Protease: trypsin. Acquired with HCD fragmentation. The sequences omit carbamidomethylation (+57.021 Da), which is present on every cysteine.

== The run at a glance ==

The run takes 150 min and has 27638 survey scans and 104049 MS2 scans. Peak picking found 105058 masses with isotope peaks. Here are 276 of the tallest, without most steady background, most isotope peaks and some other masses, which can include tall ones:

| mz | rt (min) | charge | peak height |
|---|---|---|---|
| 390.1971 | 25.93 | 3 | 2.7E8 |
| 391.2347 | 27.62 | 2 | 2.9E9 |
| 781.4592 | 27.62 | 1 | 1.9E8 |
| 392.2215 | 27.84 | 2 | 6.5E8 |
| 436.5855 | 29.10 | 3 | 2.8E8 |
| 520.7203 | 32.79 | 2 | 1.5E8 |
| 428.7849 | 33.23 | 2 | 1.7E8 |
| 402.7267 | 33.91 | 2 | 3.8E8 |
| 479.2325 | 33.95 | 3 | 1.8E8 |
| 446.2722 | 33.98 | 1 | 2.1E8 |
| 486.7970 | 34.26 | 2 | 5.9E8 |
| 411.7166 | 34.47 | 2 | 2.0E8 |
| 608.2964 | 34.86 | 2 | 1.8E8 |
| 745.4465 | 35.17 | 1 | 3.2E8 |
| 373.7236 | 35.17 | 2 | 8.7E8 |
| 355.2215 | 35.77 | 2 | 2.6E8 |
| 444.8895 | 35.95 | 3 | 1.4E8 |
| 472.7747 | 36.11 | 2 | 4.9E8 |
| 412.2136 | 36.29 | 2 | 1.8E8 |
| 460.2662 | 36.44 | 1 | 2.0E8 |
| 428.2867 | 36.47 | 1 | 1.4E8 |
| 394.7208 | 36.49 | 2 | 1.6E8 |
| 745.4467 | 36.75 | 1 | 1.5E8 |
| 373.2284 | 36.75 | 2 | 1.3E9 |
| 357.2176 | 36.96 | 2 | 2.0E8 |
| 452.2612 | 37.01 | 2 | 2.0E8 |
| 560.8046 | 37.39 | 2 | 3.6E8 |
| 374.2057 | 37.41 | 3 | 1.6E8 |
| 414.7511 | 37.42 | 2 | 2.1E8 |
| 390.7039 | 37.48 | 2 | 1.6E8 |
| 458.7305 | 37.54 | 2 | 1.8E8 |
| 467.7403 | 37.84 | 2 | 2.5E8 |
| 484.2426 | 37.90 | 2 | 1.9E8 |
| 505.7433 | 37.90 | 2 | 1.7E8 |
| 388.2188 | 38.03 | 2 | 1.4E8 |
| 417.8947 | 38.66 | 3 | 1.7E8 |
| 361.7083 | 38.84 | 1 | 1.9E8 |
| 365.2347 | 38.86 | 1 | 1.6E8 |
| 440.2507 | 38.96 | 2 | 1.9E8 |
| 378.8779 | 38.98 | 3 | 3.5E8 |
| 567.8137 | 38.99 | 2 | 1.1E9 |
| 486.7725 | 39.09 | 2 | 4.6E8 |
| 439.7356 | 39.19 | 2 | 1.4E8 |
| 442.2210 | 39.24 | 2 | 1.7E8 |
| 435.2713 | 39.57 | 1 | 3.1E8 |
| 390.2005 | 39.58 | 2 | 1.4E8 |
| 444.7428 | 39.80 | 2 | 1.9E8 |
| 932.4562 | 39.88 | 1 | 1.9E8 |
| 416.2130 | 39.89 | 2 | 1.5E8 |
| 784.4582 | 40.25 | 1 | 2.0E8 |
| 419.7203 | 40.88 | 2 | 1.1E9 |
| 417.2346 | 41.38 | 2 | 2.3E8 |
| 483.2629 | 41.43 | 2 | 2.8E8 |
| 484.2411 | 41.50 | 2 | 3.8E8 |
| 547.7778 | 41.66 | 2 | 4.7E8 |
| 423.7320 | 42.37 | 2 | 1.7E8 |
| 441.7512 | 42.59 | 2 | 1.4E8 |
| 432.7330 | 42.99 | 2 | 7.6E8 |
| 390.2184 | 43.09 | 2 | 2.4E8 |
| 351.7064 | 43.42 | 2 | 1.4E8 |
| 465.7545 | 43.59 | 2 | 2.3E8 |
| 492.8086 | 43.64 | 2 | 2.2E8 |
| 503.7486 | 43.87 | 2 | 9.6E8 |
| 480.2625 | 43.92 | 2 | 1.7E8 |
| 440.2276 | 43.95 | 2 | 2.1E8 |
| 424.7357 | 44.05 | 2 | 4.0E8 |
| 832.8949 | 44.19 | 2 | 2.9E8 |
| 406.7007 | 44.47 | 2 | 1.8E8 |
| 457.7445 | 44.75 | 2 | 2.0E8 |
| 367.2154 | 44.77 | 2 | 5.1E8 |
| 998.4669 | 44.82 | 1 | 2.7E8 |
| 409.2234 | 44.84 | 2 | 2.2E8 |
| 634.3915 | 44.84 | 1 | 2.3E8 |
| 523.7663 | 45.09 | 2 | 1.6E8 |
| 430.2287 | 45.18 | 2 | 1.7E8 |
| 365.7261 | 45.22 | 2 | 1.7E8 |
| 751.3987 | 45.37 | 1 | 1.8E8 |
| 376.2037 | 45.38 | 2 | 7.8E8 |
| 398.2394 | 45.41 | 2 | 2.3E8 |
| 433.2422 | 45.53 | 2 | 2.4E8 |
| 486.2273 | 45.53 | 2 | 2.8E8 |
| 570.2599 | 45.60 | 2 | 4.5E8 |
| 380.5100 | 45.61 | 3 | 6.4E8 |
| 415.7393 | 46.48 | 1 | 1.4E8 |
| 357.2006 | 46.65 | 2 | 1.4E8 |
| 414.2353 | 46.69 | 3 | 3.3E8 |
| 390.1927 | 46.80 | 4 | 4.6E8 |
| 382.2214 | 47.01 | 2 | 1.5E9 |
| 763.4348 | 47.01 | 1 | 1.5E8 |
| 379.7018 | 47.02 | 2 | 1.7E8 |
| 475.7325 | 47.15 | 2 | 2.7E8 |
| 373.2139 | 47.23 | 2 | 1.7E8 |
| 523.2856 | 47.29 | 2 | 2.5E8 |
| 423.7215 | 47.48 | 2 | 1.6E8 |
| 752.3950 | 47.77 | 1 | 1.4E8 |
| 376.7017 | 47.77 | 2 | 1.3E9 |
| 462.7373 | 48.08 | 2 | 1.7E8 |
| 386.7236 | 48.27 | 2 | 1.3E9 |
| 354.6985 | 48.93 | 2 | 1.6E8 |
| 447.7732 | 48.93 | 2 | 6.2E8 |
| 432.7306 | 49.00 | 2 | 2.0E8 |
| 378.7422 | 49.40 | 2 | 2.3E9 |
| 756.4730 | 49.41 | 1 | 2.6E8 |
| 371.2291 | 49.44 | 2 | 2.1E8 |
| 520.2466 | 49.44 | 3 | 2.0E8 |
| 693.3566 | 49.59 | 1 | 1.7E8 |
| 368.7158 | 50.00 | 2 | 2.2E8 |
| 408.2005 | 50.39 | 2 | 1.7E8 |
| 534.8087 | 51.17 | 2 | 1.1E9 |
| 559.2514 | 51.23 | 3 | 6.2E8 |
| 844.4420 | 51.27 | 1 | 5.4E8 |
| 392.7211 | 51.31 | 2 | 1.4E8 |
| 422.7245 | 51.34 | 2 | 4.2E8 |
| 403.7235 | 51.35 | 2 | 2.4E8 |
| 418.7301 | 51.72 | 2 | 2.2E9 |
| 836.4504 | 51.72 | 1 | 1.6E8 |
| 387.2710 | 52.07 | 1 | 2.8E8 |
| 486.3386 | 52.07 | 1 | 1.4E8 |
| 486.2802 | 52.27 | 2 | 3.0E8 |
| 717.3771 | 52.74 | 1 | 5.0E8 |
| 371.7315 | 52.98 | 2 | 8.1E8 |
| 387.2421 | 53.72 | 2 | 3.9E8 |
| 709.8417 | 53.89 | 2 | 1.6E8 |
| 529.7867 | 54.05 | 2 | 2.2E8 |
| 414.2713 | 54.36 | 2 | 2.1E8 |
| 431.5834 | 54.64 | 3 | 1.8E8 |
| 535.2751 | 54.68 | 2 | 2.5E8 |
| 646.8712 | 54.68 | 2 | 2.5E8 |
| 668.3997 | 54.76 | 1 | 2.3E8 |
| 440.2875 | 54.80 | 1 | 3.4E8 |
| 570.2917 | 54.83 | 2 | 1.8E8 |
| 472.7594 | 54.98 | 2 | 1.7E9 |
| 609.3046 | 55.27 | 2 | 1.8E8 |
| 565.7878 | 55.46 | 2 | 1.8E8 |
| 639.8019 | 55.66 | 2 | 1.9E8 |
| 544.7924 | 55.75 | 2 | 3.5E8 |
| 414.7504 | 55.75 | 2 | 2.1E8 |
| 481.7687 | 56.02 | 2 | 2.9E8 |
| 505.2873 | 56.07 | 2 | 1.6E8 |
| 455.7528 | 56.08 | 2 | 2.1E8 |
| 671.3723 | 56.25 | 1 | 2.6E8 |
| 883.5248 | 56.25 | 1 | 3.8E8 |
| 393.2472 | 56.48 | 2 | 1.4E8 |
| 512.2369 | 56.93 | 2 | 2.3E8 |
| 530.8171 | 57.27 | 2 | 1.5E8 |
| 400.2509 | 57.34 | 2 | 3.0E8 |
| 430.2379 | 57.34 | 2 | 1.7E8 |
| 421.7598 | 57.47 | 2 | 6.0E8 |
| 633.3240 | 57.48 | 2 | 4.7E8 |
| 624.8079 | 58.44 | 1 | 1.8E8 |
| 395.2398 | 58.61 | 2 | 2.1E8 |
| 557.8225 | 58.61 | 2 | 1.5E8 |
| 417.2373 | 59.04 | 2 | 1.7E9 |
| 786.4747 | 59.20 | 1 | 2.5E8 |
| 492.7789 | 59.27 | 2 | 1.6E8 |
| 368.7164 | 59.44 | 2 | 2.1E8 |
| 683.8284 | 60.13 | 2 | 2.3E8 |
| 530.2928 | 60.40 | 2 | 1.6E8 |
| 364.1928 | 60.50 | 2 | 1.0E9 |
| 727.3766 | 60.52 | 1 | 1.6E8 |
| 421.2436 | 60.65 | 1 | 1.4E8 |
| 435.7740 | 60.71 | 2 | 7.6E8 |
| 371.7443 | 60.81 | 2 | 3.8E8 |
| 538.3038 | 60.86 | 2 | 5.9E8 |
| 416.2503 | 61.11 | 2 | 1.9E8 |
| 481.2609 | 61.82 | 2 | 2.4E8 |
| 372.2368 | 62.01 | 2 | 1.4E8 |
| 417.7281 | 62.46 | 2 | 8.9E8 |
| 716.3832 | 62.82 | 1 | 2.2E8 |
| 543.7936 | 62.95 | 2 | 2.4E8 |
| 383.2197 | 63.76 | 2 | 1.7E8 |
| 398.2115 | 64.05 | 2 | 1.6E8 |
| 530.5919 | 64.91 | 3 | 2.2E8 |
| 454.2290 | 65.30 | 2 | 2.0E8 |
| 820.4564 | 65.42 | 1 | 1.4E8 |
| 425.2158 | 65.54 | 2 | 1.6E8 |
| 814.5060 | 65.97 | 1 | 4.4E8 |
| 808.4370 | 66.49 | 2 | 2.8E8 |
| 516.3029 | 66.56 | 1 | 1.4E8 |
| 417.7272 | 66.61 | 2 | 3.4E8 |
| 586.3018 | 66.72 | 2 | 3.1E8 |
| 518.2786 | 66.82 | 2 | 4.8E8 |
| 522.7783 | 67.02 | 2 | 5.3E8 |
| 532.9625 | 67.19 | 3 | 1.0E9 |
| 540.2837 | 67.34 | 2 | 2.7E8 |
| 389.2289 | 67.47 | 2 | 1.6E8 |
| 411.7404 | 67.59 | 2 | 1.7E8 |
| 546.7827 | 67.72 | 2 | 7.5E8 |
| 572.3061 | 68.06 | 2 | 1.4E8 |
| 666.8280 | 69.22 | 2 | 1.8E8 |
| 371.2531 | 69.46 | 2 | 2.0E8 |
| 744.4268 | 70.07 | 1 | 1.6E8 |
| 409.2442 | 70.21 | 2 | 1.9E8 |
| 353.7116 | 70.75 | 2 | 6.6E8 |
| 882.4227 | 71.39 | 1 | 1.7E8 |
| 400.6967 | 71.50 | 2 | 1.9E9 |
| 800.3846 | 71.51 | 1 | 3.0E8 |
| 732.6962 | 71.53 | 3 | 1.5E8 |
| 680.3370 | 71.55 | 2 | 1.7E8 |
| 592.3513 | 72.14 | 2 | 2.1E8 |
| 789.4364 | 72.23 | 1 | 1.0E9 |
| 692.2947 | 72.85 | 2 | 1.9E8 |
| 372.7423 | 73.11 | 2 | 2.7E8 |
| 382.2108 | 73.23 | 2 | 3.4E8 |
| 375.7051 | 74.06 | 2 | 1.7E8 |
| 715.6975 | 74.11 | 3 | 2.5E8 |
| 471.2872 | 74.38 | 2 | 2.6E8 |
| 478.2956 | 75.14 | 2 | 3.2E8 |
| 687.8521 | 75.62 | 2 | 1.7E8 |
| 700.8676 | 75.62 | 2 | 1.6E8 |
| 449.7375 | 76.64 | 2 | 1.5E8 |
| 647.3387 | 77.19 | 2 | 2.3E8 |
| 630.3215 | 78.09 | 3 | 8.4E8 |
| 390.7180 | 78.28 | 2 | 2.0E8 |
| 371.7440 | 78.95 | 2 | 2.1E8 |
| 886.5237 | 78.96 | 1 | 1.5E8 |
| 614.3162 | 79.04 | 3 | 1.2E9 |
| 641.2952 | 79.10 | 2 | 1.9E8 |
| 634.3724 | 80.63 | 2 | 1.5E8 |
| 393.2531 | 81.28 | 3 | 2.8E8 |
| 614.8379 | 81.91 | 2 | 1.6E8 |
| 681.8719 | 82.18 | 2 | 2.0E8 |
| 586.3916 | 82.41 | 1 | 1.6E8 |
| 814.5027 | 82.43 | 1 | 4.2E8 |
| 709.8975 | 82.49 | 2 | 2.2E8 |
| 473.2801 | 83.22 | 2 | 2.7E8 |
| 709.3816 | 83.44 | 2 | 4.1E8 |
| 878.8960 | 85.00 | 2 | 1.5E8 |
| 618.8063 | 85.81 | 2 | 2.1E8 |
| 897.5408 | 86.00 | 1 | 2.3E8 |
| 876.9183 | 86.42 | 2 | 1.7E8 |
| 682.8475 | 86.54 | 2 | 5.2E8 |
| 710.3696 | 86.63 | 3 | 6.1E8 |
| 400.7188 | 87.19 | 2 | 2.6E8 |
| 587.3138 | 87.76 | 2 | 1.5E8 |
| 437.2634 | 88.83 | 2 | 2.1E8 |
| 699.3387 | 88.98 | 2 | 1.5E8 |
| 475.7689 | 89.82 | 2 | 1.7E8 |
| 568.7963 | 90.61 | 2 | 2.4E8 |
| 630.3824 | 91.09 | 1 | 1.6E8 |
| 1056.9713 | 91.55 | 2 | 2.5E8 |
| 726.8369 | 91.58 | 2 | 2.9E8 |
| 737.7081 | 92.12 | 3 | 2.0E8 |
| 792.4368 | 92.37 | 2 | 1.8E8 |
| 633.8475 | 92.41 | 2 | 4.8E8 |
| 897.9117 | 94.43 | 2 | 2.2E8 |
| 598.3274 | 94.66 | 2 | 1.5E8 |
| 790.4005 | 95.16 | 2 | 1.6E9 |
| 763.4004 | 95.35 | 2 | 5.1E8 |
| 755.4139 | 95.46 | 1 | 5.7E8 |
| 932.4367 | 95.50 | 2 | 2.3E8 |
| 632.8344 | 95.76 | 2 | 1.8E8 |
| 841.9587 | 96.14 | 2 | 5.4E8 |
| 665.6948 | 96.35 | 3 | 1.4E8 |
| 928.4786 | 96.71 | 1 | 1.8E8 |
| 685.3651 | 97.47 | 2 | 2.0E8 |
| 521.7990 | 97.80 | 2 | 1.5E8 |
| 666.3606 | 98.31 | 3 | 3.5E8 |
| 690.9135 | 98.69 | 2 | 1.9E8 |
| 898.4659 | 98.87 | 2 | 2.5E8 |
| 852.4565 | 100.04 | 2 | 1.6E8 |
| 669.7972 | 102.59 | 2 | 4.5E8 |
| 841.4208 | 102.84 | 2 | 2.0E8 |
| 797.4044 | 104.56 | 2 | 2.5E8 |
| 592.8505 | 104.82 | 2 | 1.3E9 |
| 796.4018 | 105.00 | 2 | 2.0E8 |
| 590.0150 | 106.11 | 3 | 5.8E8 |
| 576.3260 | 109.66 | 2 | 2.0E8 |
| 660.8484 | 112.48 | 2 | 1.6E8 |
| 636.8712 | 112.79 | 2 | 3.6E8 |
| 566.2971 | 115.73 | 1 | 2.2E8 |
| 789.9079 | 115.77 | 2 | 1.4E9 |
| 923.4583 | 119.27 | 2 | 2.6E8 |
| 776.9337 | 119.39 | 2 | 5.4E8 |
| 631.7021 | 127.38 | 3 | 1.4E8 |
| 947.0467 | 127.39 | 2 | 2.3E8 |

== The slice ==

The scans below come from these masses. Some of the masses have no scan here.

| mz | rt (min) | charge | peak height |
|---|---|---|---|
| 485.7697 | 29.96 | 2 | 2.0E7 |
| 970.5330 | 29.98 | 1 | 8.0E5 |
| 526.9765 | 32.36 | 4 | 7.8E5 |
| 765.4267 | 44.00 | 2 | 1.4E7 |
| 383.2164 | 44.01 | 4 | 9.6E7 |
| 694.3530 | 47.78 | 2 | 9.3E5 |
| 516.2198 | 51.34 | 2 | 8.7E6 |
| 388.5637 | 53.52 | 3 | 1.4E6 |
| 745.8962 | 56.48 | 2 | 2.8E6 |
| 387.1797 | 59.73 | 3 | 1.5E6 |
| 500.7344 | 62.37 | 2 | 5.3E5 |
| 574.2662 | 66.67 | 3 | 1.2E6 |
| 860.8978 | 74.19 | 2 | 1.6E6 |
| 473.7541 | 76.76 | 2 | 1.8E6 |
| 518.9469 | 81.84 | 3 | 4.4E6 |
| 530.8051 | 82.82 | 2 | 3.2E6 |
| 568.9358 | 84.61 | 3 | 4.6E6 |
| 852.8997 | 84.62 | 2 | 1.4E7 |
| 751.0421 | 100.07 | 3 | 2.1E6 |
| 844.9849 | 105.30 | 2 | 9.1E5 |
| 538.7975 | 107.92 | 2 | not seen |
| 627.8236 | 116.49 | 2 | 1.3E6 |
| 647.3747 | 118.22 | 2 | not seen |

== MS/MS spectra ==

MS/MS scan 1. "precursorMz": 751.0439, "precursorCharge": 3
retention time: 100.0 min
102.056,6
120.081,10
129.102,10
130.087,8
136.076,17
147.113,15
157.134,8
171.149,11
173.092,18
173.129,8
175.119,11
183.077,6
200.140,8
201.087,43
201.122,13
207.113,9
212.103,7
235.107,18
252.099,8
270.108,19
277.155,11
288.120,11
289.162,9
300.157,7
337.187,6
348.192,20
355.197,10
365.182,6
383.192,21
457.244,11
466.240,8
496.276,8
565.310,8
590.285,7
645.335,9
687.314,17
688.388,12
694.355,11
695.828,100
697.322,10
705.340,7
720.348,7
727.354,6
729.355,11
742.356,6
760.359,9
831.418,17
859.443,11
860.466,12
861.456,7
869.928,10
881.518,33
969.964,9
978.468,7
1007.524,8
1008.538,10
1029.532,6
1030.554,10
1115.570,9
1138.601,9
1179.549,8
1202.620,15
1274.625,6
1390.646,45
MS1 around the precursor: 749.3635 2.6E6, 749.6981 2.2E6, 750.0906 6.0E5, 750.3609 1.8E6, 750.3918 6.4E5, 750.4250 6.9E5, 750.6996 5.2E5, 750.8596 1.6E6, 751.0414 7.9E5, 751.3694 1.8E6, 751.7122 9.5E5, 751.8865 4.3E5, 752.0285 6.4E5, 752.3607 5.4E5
Best match: EASLLYAIPNNSFHEVYQR
Confidence in the match: high, 99%
Competing matches: none found
Annotated peaks: 695.828 (y11 2+), 1390.646 (y11), 201.087 (b2), 383.192 (b4-H2O), 348.192 (internal LYA), 270.108 (b3-H2O), 173.092 (a2), 235.107 (internal YA), 136.076 (imm(Y)), 687.314 (y11-NH3 2+), 831.418 (y6), 201.122 (internal SL), 288.120 (b3), 175.119 (y1), 277.155 (internal LY), 694.355 (y5), 120.081 (imm(F)), 207.113 (internal YA-CO), 1179.549 (y9), 466.240 (y3), 496.276 (b5-H2O), 173.129 (internal SL-CO), 565.310 (y4), 590.285 (y9 2+), 978.468 (y7), 212.103 (internal PN), 102.056 (a1), 183.077 (b2-H2O)

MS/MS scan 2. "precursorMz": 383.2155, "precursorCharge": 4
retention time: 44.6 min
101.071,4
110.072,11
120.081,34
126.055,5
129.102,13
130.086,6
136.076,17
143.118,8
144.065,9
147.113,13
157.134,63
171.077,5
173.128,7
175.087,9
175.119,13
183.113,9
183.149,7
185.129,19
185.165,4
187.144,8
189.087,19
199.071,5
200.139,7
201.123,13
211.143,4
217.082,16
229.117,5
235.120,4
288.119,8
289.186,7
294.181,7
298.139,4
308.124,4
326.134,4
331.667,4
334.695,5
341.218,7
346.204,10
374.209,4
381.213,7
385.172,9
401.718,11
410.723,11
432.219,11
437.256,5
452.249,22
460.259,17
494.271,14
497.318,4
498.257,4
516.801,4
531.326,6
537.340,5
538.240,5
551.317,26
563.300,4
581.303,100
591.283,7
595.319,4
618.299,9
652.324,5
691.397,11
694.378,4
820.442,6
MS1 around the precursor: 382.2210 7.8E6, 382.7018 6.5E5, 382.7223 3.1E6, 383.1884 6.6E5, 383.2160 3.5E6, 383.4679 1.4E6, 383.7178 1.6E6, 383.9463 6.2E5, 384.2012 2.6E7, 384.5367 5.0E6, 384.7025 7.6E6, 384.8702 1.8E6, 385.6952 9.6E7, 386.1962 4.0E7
Best match: SEAPLIVEGHRPPK
Confidence in the match: high, 99%
Competing matches: none found
Annotated peaks: 189.087 (a2), 460.259 (y8 2+), 217.082 (b2), 147.113 (y1), 129.102 (y1-H2O), 110.072 (imm(H)), 410.723 (y7 2+), 691.397 (y6), 401.718 (y7-H2O 2+), 346.204 (y6 2+), 385.172 (b4), 288.119 (b3), 341.218 (y3), 130.086 (y1-NH3), 820.442 (y7), 199.071 (b2-H2O), 595.319 (b11 2+), 498.257 (b5), 516.801 (y9 2+), 298.139 (internal EAP), 497.318 (y4)

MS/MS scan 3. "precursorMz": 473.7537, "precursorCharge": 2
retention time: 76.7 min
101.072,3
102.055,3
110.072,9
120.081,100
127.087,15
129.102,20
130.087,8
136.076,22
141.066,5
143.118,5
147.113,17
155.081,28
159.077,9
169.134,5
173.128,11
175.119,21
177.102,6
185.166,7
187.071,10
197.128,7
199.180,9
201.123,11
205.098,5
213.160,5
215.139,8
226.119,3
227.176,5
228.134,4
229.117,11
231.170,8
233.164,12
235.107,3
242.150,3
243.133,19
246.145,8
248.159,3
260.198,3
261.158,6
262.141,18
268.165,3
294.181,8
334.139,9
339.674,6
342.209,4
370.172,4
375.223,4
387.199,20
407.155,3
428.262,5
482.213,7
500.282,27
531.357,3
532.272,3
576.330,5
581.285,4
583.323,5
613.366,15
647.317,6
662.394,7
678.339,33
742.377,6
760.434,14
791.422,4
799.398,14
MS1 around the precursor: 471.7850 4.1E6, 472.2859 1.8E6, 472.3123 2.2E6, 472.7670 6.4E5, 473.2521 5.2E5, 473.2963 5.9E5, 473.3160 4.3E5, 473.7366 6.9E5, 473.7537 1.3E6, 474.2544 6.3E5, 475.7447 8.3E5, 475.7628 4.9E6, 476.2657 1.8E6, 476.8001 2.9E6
Best match: GEFILPDR
Confidence in the match: high, 98%
Competing matches: none found
Annotated peaks: 120.081 (imm(F)), 500.282 (y4), 175.119 (y1), 387.199 (y3), 613.366 (y5), 760.434 (y6), 187.071 (b2), 159.077 (a2), 334.139 (b3), 370.172 (y3-NH3), 102.055 (imm(E))

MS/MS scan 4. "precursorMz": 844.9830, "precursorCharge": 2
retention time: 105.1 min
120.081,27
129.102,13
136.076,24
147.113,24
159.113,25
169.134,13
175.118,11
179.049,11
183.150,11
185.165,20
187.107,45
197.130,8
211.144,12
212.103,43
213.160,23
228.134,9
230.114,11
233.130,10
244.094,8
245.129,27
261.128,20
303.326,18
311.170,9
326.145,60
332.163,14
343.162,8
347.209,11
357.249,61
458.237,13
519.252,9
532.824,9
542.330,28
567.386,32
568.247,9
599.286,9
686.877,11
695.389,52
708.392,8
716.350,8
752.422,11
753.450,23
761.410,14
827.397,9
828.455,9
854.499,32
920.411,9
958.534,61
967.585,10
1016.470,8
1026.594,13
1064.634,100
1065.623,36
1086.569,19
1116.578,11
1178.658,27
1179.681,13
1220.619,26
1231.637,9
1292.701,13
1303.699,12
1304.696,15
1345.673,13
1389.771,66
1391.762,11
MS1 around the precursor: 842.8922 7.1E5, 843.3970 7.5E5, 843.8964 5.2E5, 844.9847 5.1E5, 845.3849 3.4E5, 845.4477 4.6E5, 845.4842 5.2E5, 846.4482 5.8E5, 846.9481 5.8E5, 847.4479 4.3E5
Best match: SVIPNNPITGEPLPIK
Confidence in the match: high, 99%
Competing matches: none found
Annotated peaks: 1064.634 (y10), 1389.771 (y13), 357.249 (y3), 326.145 (internal PNN), 695.389 (y13 2+), 187.107 (b2), 567.386 (y5), 854.499 (y8), 159.113 (a2), 147.113 (y1), 753.450 (y7), 129.102 (y1-H2O), 686.877 (y13-NH3 2+), 967.585 (y9), 532.824 (y10 2+)

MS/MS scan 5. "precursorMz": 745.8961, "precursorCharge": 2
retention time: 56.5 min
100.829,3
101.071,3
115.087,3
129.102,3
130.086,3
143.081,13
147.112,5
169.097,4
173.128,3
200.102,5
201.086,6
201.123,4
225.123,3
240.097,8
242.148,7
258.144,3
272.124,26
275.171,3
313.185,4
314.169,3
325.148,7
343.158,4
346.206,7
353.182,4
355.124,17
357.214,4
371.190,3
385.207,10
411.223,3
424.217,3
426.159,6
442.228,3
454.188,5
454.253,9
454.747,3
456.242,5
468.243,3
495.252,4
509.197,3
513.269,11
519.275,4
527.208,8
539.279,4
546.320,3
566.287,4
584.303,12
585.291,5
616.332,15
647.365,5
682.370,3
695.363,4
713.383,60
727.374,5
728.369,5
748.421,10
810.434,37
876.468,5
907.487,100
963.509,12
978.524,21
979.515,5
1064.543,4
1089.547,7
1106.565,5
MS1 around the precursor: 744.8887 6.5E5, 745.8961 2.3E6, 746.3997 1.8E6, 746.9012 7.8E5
Best match: AAELQAPPPPPSSTK
Confidence in the match: high, 99%
Competing matches: none found
Annotated peaks: 907.487 (y9), 713.383 (y7), 810.434 (y8), 272.124 (b3), 978.524 (y10), 616.332 (y6), 143.081 (b2), 584.303 (b6), 513.269 (b5), 385.207 (b4), 242.148 (internal LQ), 1089.547 (y11-NH3), 201.086 (internal AE), 147.112 (y1), 200.102 (internal QA), 353.182 (internal ELQ-H2O), 519.275 (y5), 495.252 (b5-H2O), 566.287 (b6-H2O), 169.097 (internal AP), 357.214 (a4), 313.185 (internal LQA), 314.169 (internal AEL), 130.086 (y1-NH3), 129.102 (y1-H2O), 442.228 (internal AELQ), 115.087 (a2), 371.190 (internal ELQ), 101.071 (imm(Q))

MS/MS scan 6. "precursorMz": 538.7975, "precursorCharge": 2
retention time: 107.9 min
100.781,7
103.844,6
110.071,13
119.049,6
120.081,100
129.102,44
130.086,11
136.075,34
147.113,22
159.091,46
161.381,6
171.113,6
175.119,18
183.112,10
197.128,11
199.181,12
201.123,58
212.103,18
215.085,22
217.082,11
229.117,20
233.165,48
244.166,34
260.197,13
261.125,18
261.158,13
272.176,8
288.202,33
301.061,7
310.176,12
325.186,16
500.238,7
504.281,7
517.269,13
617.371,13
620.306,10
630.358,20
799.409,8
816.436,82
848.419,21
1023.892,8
Best match: unassigned

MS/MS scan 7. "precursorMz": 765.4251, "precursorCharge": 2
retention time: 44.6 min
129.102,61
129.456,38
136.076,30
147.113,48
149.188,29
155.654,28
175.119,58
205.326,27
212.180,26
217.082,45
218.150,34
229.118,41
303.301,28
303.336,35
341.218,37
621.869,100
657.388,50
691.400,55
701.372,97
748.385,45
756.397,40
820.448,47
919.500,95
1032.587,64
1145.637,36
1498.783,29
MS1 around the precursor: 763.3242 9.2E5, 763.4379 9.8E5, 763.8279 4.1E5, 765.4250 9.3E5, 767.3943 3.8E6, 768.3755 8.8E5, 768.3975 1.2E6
The same neutral mass as scan 2, at another charge and at about the same time. The peaks in common include that scan's b2, y1, y3, y6 and y7.
Best match: SEAPLIVEGHRPPK
Confidence in the match: high, 99%
Competing matches: none found
Annotated peaks: 621.869 (y11 2+), 1032.587 (y9), 129.102 (y1-H2O), 691.400 (y6), 657.388 (y12 2+), 147.113 (y1), 820.448 (y7), 217.082 (b2), 229.118 (internal VE), 341.218 (y3)

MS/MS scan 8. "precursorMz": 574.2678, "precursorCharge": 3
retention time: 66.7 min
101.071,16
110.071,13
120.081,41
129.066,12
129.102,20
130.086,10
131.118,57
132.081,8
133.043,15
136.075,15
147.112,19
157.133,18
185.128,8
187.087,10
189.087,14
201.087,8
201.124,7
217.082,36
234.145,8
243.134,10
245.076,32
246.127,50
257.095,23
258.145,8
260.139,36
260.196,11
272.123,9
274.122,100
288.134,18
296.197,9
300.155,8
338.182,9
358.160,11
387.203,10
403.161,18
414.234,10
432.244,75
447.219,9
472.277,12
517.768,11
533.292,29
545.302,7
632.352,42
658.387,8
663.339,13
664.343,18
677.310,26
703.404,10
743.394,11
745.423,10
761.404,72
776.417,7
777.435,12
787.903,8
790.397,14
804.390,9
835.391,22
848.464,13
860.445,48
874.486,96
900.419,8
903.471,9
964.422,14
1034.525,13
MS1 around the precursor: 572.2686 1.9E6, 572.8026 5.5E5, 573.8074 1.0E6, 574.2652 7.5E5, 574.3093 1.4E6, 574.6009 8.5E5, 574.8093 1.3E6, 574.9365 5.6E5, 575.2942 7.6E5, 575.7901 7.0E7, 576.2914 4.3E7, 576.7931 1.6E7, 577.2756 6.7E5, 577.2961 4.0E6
Best match: SEVAAEAVCAM(+15.99)NPDLK
Confidence in the match: fairly high, 90%
Competing matches: none found
Annotated peaks: 217.082 (b2), 129.102 (y1-H2O), 147.112 (y1), 133.043 (imm(C(cam))), 964.422 (y8), 189.087 (a2), 472.277 (y4), 260.196 (y2), 130.086 (y1-NH3), 804.390 (y7), 900.419 (y8-CH4SO)
Apparently also in the isolation window: LCIEVTPTSK, 2+, precursor 574.31. Ions: 234.145 (y2), 274.122 (b2), 387.203 (b3), 432.244 (y4), 533.292 (y5), 761.404 (y7), 874.486 (y8)

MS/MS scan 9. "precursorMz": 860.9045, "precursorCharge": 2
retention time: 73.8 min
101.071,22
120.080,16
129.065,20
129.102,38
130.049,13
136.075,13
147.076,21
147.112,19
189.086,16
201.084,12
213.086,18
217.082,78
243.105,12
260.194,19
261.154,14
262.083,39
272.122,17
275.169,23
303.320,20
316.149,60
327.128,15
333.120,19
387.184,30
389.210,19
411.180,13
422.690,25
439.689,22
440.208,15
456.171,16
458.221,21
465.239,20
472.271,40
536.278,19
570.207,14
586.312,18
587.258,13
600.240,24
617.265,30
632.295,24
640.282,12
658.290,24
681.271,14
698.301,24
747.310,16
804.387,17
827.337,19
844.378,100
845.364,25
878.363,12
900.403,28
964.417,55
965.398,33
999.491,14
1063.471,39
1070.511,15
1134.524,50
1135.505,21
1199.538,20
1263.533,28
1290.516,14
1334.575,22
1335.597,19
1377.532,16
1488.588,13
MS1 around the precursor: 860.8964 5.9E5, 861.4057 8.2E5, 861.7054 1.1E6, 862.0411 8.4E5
Same neutral mass as scan 8, at another charge, but 7 min later. Shared peaks include scan 8's b2, y1, y2, y4, y7 and y8.
Best match: SEVAAEAVCAM(+15.99)NPDLK
Confidence in the match: fairly high, 90%
Competing matches: none found
Annotated peaks: 217.082 (b2), 316.149 (b3), 964.417 (y8), 1134.524 (y10), 472.271 (y4), 1063.471 (y9), 129.102 (y1-H2O), 387.184 (b4), 658.290 (b7), 632.295 (y11 2+), 1334.575 (y12), 458.221 (b5), 260.194 (y2), 333.120 (internal AM(+15.99)N), 147.112 (y1), 586.312 (y5), 272.122 (internal AAE), 804.387 (y7), 189.086 (a2), 440.208 (b5-H2O), 327.128 (internal NPD), 999.491 (y9-CH4SO), 587.258 (b6), 640.282 (b7-H2O)

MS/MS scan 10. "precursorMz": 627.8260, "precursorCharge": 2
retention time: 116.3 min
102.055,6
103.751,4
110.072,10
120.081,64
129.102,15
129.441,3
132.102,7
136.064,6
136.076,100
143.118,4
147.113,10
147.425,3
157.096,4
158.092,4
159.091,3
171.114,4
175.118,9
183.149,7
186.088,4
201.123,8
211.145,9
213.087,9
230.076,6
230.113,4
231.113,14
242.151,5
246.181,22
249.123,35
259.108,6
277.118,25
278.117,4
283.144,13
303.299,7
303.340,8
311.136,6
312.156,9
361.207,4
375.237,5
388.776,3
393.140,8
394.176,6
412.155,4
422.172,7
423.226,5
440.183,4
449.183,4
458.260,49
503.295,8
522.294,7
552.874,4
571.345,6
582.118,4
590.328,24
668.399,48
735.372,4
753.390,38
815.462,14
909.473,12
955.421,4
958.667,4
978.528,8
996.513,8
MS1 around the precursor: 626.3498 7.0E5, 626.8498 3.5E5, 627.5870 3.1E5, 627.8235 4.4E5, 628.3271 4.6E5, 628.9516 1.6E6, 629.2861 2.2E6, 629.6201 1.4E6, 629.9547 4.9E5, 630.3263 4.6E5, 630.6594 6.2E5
Best match: EFYFPLPDVK
Confidence in the match: high, 99%
Competing matches: none found
Annotated peaks: 136.076 (imm(Y)), 120.081 (imm(F)), 458.260 (y4), 668.399 (y6), 249.123 (a2), 277.118 (b2), 246.181 (y2), 129.102 (y1-H2O), 815.462 (y7), 283.144 (internal FY-CO), 147.113 (y1), 312.156 (internal PDV), 213.087 (internal PD), 211.145 (internal PL), 978.528 (y8), 422.172 (b3-H2O), 183.149 (internal PL-CO), 522.294 (internal PLPDV), 259.108 (b2-H2O), 571.345 (y5), 311.136 (internal FY), 102.055 (a1), 423.226 (internal PLPD), 361.207 (y3), 440.183 (b3)

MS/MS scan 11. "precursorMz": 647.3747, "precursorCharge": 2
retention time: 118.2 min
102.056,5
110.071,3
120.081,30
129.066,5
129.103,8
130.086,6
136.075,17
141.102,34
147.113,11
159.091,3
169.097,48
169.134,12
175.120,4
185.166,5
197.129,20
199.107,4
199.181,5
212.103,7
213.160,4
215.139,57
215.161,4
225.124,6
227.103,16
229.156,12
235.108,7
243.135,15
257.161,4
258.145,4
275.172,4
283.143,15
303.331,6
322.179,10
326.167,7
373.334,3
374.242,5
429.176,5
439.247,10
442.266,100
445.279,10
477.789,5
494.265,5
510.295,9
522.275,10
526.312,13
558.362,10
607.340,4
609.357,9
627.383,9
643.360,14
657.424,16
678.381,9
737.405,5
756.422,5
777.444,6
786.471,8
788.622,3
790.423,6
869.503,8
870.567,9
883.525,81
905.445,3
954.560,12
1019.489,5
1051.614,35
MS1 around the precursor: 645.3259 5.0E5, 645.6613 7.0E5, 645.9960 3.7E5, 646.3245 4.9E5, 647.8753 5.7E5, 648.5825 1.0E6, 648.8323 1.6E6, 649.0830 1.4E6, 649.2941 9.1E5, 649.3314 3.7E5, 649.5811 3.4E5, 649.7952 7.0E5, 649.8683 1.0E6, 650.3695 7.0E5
Best match: EIPAPEVLAVQK
Confidence in the match: high, 99%
Competing matches: none found
Annotated peaks: 442.266 (y8 2+), 883.525 (y8), 215.139 (a2), 169.097 (internal PA), 1051.614 (y10), 141.102 (internal PA-CO), 657.424 (y6), 227.103 (internal PE), 243.135 (b2), 526.312 (y10 2+), 954.560 (y9), 147.113 (y1), 322.179 (b3-H2O), 558.362 (y5), 445.279 (y4), 510.295 (internal PEVLA), 786.471 (y7), 129.103 (y1-H2O), 130.086 (y1-NH3), 225.124 (b2-H2O), 494.265 (internal PAPEV), 185.166 (internal VL-CO), 102.056 (a1), 374.242 (y3), 477.789 (y9 2+), 213.160 (internal VL), 199.107 (internal PE-CO), 275.172 (y2), 257.161 (y2-H2O), 258.145 (y2-NH3)

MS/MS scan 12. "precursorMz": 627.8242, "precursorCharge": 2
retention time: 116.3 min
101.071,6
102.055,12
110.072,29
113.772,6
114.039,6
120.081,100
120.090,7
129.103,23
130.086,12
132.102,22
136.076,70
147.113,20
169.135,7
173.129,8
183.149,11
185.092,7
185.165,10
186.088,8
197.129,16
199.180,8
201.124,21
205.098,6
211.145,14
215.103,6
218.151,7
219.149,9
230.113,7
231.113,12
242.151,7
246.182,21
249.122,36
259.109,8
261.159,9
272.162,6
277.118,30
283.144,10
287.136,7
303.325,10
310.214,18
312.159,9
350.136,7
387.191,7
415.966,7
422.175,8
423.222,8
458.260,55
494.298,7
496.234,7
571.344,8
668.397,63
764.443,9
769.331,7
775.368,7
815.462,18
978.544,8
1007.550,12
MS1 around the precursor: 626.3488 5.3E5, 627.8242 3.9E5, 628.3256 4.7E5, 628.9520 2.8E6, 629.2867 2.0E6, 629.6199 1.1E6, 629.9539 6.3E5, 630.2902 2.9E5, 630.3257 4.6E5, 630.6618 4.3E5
Same precursor as scan 10 and at about the same time. Recurring here: scan 10's b2, y1, y2, y4, y5, y6 and y7.
Best match: EFYFPLPDVK
Confidence in the match: high, 99%
Competing matches: none found
Annotated peaks: 120.081 (imm(F)), 136.076 (imm(Y)), 668.397 (y6), 458.260 (y4), 249.122 (a2), 277.118 (b2), 129.103 (y1-H2O), 246.182 (y2), 147.113 (y1), 815.462 (y7), 211.145 (internal PL), 102.055 (a1), 130.086 (y1-NH3), 183.149 (internal PL-CO), 259.109 (b2-H2O), 423.222 (internal PLPD), 422.175 (b3-H2O), 571.344 (y5), 215.103 (internal DV)

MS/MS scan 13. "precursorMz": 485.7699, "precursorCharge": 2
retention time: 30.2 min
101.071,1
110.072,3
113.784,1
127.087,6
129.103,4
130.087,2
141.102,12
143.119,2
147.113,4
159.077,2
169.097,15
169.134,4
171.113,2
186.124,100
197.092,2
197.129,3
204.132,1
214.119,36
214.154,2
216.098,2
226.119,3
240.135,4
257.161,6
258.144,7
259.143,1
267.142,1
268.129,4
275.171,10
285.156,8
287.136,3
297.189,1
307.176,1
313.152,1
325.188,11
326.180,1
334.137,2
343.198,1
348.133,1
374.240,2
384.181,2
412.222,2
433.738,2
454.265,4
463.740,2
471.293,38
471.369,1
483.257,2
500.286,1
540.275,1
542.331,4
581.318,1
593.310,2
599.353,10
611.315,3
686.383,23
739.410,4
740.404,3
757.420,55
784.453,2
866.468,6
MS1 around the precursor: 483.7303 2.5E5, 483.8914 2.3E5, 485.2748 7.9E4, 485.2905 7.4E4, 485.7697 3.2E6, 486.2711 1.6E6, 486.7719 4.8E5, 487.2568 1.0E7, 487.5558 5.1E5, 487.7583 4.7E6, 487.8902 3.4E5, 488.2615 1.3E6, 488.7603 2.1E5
Best match: NVASGAPVQK
Confidence in the match: high, 99%
Competing matches: none found
Annotated peaks: 186.124 (a2), 757.420 (y8), 471.293 (y4), 214.119 (b2), 686.383 (y7), 169.097 (internal AP), 141.102 (internal AP-CO), 325.188 (internal PVQ), 275.171 (y2), 599.353 (y6), 285.156 (b3), 258.144 (y2-NH3), 257.161 (a3), 129.103 (y1-H2O), 169.134 (internal PV-CO), 739.410 (y8-H2O), 147.113 (y1), 542.331 (y5), 454.265 (y4-NH3), 268.129 (b3-NH3), 226.119 (internal GAP), 197.129 (internal PV), 287.136 (internal ASGA), 216.098 (internal ASG), 171.113 (internal VA), 197.092 (b2-NH3), 130.087 (y1-NH3), 143.119 (internal VA-CO), 374.240 (y3), 159.077 (internal AS), 267.142 (b3-H2O), 313.152 (internal SGAP), 101.071 (imm(Q))

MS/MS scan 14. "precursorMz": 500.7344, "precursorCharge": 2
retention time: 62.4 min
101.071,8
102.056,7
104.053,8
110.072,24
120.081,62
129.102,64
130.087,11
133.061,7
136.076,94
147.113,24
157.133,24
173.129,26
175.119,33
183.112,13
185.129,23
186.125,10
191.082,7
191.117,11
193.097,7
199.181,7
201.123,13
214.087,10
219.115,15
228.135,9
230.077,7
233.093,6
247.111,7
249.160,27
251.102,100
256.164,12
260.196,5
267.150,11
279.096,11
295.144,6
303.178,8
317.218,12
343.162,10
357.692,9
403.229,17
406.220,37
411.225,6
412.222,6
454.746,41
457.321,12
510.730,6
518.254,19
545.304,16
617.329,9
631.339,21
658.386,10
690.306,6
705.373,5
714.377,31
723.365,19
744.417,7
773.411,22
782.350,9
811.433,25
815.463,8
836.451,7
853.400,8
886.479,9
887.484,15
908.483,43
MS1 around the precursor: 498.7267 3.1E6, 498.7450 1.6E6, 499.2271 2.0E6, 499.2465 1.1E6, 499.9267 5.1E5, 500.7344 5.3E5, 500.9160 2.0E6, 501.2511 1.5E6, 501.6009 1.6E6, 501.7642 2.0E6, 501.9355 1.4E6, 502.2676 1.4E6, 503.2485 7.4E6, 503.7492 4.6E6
Best match: FADDLYEK
Confidence in the match: fairly high, 90%
Competing matches: none found
Annotated peaks: 136.076 (imm(Y)), 129.102 (y1-H2O), 120.081 (imm(F)), 147.113 (y1), 219.115 (b2), 130.087 (y1-NH3), 191.117 (a2), 782.350 (y6), 853.400 (y7), 102.056 (imm(E))
Apparently also in the isolation window: DYEGKPPPVDLDR, 3+, precursor 500.91. Ions: 175.119 (y1), 279.096 (b2), 403.229 (y3), 518.254 (y4), 617.329 (y5), 690.306 (b6), 714.377 (y6), 811.433 (y7), 908.483 (y8)

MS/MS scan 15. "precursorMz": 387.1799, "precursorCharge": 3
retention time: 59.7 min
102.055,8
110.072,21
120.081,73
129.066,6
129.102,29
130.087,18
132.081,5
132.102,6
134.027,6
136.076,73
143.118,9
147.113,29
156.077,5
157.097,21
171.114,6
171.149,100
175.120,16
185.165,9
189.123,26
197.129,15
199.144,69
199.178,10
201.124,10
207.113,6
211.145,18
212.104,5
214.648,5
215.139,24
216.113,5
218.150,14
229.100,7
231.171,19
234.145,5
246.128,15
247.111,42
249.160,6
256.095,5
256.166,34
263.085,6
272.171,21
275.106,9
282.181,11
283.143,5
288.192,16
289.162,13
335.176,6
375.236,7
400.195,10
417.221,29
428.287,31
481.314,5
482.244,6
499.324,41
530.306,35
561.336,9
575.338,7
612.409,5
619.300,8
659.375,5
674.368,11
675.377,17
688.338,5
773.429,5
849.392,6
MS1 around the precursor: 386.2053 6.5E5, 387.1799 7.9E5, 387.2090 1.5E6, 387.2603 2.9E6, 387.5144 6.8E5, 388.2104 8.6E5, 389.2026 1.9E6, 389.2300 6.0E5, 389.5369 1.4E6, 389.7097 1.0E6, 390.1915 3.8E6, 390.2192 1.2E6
Best match: FYTEHFGMK
Confidence in the match: high, 99%
Competing matches: none found
Annotated peaks: 120.081 (imm(F)), 136.076 (imm(Y)), 147.113 (y1), 129.102 (y1-H2O), 110.072 (imm(H)), 130.087 (y1-NH3), 619.300 (y5), 102.055 (imm(E)), 482.244 (y4), 335.176 (y3), 849.392 (y7), 283.143 (a2)

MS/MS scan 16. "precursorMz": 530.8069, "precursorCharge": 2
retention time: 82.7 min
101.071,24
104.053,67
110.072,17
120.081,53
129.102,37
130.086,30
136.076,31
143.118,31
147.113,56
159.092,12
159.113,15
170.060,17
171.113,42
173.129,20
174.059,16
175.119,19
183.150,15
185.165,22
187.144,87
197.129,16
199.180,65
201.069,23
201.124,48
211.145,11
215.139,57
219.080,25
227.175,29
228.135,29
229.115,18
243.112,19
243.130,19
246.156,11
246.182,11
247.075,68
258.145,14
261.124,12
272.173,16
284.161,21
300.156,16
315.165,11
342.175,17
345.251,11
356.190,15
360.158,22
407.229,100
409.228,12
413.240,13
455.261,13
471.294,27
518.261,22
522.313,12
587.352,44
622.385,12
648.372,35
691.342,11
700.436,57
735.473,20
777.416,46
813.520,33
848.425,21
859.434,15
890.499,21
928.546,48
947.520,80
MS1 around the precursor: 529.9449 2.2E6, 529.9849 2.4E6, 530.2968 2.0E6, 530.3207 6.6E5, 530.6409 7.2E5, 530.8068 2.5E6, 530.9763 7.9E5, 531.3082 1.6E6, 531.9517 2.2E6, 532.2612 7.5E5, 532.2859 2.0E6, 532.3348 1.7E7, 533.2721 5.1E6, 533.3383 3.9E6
Best match: LGLELQPYK
Confidence in the match: high, 99%
Competing matches: none found
Annotated peaks: 407.229 (y3), 947.520 (y8), 147.113 (y1), 777.416 (y6), 171.113 (b2), 129.102 (y1-H2O), 648.372 (y5), 136.076 (imm(Y)), 143.118 (a2), 130.086 (y1-NH3), 101.071 (imm(Q)), 518.261 (y4-NH3), 890.499 (y7), 300.156 (internal GLE), 413.240 (b4)

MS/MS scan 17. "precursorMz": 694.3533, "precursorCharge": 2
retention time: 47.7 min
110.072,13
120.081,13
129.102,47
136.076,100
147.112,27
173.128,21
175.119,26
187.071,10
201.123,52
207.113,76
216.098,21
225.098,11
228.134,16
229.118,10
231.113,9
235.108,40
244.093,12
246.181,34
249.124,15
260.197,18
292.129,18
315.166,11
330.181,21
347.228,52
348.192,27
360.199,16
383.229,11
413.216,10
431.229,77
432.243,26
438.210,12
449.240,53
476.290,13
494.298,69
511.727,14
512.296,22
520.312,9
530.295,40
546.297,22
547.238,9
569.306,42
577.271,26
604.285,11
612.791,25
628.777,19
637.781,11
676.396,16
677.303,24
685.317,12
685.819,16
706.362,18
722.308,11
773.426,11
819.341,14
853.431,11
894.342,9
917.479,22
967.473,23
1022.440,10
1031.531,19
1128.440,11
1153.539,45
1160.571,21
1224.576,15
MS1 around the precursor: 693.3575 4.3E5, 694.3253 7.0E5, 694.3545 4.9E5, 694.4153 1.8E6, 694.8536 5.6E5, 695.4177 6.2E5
Best match: INENGSNLSVGQR
Confidence in the match: fairly high, 90%
Competing matches: none found
Annotated peaks: 175.119 (y1), 546.297 (y5), 917.479 (y9), 1160.571 (y11), 1031.531 (y10), 228.134 (b2), 360.199 (y3), 773.426 (y7)

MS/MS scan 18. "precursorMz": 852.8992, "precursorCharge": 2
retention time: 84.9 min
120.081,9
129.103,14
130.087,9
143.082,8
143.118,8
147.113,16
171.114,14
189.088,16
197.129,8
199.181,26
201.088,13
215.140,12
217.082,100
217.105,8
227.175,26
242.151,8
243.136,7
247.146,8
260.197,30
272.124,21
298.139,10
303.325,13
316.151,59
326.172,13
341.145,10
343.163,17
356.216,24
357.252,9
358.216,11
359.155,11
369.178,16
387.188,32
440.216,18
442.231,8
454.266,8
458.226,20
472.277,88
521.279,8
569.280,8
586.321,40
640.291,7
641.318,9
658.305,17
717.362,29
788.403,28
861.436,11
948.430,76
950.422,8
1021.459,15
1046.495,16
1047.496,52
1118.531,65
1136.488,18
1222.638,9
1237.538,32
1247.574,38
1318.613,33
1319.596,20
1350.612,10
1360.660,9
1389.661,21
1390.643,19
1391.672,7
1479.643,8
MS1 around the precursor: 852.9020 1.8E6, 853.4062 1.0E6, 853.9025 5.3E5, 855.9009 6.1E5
Against scan 8, the neutral mass is about 16.00 Da lighter. Shared peaks include scan 8's b2, y1, y2 and y4. Moved by the same mass: scan 8's y7 to 788.403, y8 to 948.430.
Best match: SEVAAEAVCAMNPDLK
Confidence in the match: high, 99%
Competing matches: none found
Annotated peaks: 217.082 (b2), 472.277 (y4), 948.430 (y8), 1118.531 (y10), 316.151 (b3), 1047.496 (y9), 586.321 (y5), 1247.574 (y11), 1318.613 (y12), 387.188 (b4), 260.197 (y2), 717.362 (y6), 788.403 (y7), 1389.661 (y13), 272.124 (internal AAE), 458.226 (b5), 440.216 (b5-H2O), 658.305 (b7), 343.163 (internal AAEA), 369.178 (b4-H2O), 147.113 (y1), 189.088 (a2), 129.103 (y1-H2O), 171.114 (internal VA), 326.172 (internal PDL), 201.088 (internal AE), 298.139 (b3-H2O), 130.087 (y1-NH3), 143.082 (internal AA), 454.266 (y4-H2O), 143.118 (internal VA-CO), 242.151 (internal VAA), 640.291 (b7-H2O)

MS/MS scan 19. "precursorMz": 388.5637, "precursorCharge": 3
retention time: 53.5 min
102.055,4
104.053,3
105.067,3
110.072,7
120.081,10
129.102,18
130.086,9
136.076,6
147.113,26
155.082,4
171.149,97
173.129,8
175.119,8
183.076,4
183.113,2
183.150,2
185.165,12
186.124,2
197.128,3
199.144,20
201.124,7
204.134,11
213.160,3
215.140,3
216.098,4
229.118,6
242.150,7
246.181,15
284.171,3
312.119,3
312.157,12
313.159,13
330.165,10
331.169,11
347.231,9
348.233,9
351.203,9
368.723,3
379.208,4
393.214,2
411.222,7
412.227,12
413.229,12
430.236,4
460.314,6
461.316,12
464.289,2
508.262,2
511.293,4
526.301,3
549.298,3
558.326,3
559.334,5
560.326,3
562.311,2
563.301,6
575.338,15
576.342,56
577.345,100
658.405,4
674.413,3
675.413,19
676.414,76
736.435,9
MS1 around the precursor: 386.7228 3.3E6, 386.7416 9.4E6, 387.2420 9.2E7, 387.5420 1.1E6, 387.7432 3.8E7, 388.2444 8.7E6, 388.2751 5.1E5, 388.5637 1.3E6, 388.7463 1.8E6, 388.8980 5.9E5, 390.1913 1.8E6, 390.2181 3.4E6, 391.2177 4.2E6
Best match: none found

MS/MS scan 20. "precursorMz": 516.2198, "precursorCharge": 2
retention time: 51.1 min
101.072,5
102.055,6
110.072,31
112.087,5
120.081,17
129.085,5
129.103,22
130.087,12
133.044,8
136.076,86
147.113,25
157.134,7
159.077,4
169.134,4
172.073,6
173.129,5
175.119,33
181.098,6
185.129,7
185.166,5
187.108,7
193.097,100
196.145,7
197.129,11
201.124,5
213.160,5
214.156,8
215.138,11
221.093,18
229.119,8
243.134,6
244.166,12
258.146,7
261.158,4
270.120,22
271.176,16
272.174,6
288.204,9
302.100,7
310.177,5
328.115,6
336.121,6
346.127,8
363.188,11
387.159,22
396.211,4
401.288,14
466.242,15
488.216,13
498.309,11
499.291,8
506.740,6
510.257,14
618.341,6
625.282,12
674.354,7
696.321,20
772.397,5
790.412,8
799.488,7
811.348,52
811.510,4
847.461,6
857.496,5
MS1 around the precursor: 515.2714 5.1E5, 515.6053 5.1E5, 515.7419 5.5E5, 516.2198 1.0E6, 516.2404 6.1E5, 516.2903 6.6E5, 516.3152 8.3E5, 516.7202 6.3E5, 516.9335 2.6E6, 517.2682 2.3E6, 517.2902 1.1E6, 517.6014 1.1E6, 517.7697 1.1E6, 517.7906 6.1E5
Best match: GYDADFSEK
Confidence in the match: high, 99%
Competing matches: none found
Annotated peaks: 193.097 (a2), 136.076 (imm(Y)), 811.348 (y7), 147.113 (y1), 129.103 (y1-H2O), 696.321 (y6), 221.093 (b2), 120.081 (imm(F)), 510.257 (y4), 130.087 (y1-NH3), 625.282 (y5), 363.188 (y3), 258.146 (y2-H2O), 302.100 (internal DAD), 336.121 (b3), 102.055 (imm(E))

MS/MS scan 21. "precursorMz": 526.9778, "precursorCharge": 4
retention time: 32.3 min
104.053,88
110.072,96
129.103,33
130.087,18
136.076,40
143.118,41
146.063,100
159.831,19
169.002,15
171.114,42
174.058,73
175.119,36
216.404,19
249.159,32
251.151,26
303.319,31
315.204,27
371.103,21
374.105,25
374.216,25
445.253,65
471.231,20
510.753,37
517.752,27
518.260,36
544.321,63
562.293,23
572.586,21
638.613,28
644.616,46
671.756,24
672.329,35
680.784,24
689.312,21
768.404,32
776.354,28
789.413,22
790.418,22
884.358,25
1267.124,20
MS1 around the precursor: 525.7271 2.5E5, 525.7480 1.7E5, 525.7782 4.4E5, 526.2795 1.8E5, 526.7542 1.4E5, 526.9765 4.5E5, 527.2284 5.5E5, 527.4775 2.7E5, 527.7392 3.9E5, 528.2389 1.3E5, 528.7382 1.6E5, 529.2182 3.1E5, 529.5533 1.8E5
Best match: (+42.01)-MDTSNHNQDHDSHVAAQR
Confidence in the match: high, 99%
Competing matches: none found
Annotated peaks: 146.063 (a1), 110.072 (imm(H)), 104.053 (imm(M)), 174.058 (b1), 445.253 (y4), 544.321 (y5), 644.616 (y17 3+), 171.114 (internal VA), 143.118 (internal VA-CO), 510.753 (y9 2+), 175.119 (y1), 768.404 (y7), 374.216 (y3), 572.586 (y15 3+), 689.312 (y12 2+)

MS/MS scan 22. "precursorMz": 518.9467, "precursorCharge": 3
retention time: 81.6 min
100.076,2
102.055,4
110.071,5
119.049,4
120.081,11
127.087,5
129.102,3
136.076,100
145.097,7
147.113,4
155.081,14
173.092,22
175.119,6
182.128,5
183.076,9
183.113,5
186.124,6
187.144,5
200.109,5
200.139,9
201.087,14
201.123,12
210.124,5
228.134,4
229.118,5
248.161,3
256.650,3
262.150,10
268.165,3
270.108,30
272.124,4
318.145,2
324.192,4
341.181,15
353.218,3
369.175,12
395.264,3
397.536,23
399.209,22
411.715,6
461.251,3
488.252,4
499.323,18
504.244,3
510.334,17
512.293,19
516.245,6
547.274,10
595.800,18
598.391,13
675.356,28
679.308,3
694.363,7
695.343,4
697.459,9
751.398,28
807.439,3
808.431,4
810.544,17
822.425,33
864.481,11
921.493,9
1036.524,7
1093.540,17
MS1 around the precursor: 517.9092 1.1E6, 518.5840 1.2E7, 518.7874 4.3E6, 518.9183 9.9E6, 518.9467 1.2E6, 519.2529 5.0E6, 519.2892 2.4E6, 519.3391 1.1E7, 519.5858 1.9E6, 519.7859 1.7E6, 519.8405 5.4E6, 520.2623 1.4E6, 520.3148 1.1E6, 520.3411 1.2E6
Best match: unassigned

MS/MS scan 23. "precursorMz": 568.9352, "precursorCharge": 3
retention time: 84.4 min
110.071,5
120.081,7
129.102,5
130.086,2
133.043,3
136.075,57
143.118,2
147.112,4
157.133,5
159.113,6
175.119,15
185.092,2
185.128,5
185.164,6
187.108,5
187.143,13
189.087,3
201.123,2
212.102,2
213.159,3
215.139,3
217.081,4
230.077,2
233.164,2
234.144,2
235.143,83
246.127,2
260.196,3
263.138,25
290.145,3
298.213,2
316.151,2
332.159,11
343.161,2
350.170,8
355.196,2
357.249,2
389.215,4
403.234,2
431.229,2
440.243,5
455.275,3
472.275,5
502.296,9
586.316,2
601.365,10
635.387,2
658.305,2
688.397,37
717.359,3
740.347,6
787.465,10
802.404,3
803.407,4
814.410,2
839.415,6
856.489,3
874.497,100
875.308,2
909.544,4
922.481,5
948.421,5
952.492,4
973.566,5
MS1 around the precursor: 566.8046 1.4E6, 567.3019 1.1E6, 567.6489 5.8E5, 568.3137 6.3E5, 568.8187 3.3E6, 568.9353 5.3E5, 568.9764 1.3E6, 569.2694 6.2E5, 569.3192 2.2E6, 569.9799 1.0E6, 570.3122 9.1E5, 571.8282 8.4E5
Same neutral mass as scan 18, at another charge. Recurring here: that scan's b3, b7, y1, y2, y4, y5, y6 and y8.
Best match: SEVAAEAVCAMNPDLK
Confidence in the match: fairly high, 90%
Competing matches: none found
Annotated peaks: 948.421 (y8), 472.275 (y4), 129.102 (y1-H2O), 217.081 (b2), 147.112 (y1), 133.043 (imm(C(cam))), 189.087 (a2), 260.196 (y2), 717.359 (y6), 586.316 (y5), 658.305 (b7), 130.086 (y1-NH3), 316.151 (b3)

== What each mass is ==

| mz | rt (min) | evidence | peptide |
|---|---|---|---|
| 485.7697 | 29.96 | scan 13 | NVASGAPVQK |
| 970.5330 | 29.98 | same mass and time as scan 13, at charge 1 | NVASGAPVQK |
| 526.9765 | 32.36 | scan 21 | (+42.01)-MDTSNHNQDHDSHVAAQR |
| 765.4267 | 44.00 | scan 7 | SEAPLIVEGHRPPK |
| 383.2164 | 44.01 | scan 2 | SEAPLIVEGHRPPK |
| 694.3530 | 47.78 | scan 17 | INENGSNLSVGQR |
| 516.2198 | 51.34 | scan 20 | GYDADFSEK |
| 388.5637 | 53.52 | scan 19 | unassigned |
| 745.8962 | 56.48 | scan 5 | AAELQAPPPPPSSTK |
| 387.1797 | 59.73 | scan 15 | FYTEHFGMK |
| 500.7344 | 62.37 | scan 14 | FADDLYEK |
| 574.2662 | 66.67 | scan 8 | SEVAAEAVCAM(+15.99)NPDLK |
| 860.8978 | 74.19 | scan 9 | SEVAAEAVCAM(+15.99)NPDLK |
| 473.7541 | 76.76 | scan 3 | GEFILPDR |
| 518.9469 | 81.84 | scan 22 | unassigned |
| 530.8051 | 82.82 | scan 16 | LGLELQPYK |
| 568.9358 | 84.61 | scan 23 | SEVAAEAVCAMNPDLK |
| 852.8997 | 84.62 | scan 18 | SEVAAEAVCAMNPDLK |
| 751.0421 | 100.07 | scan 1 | EASLLYAIPNNSFHEVYQR |
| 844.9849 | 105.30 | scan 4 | SVIPNNPITGEPLPIK |
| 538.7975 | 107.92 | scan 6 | unassigned |
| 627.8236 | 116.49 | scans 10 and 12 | EFYFPLPDVK |
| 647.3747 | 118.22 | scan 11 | EIPAPEVLAVQK |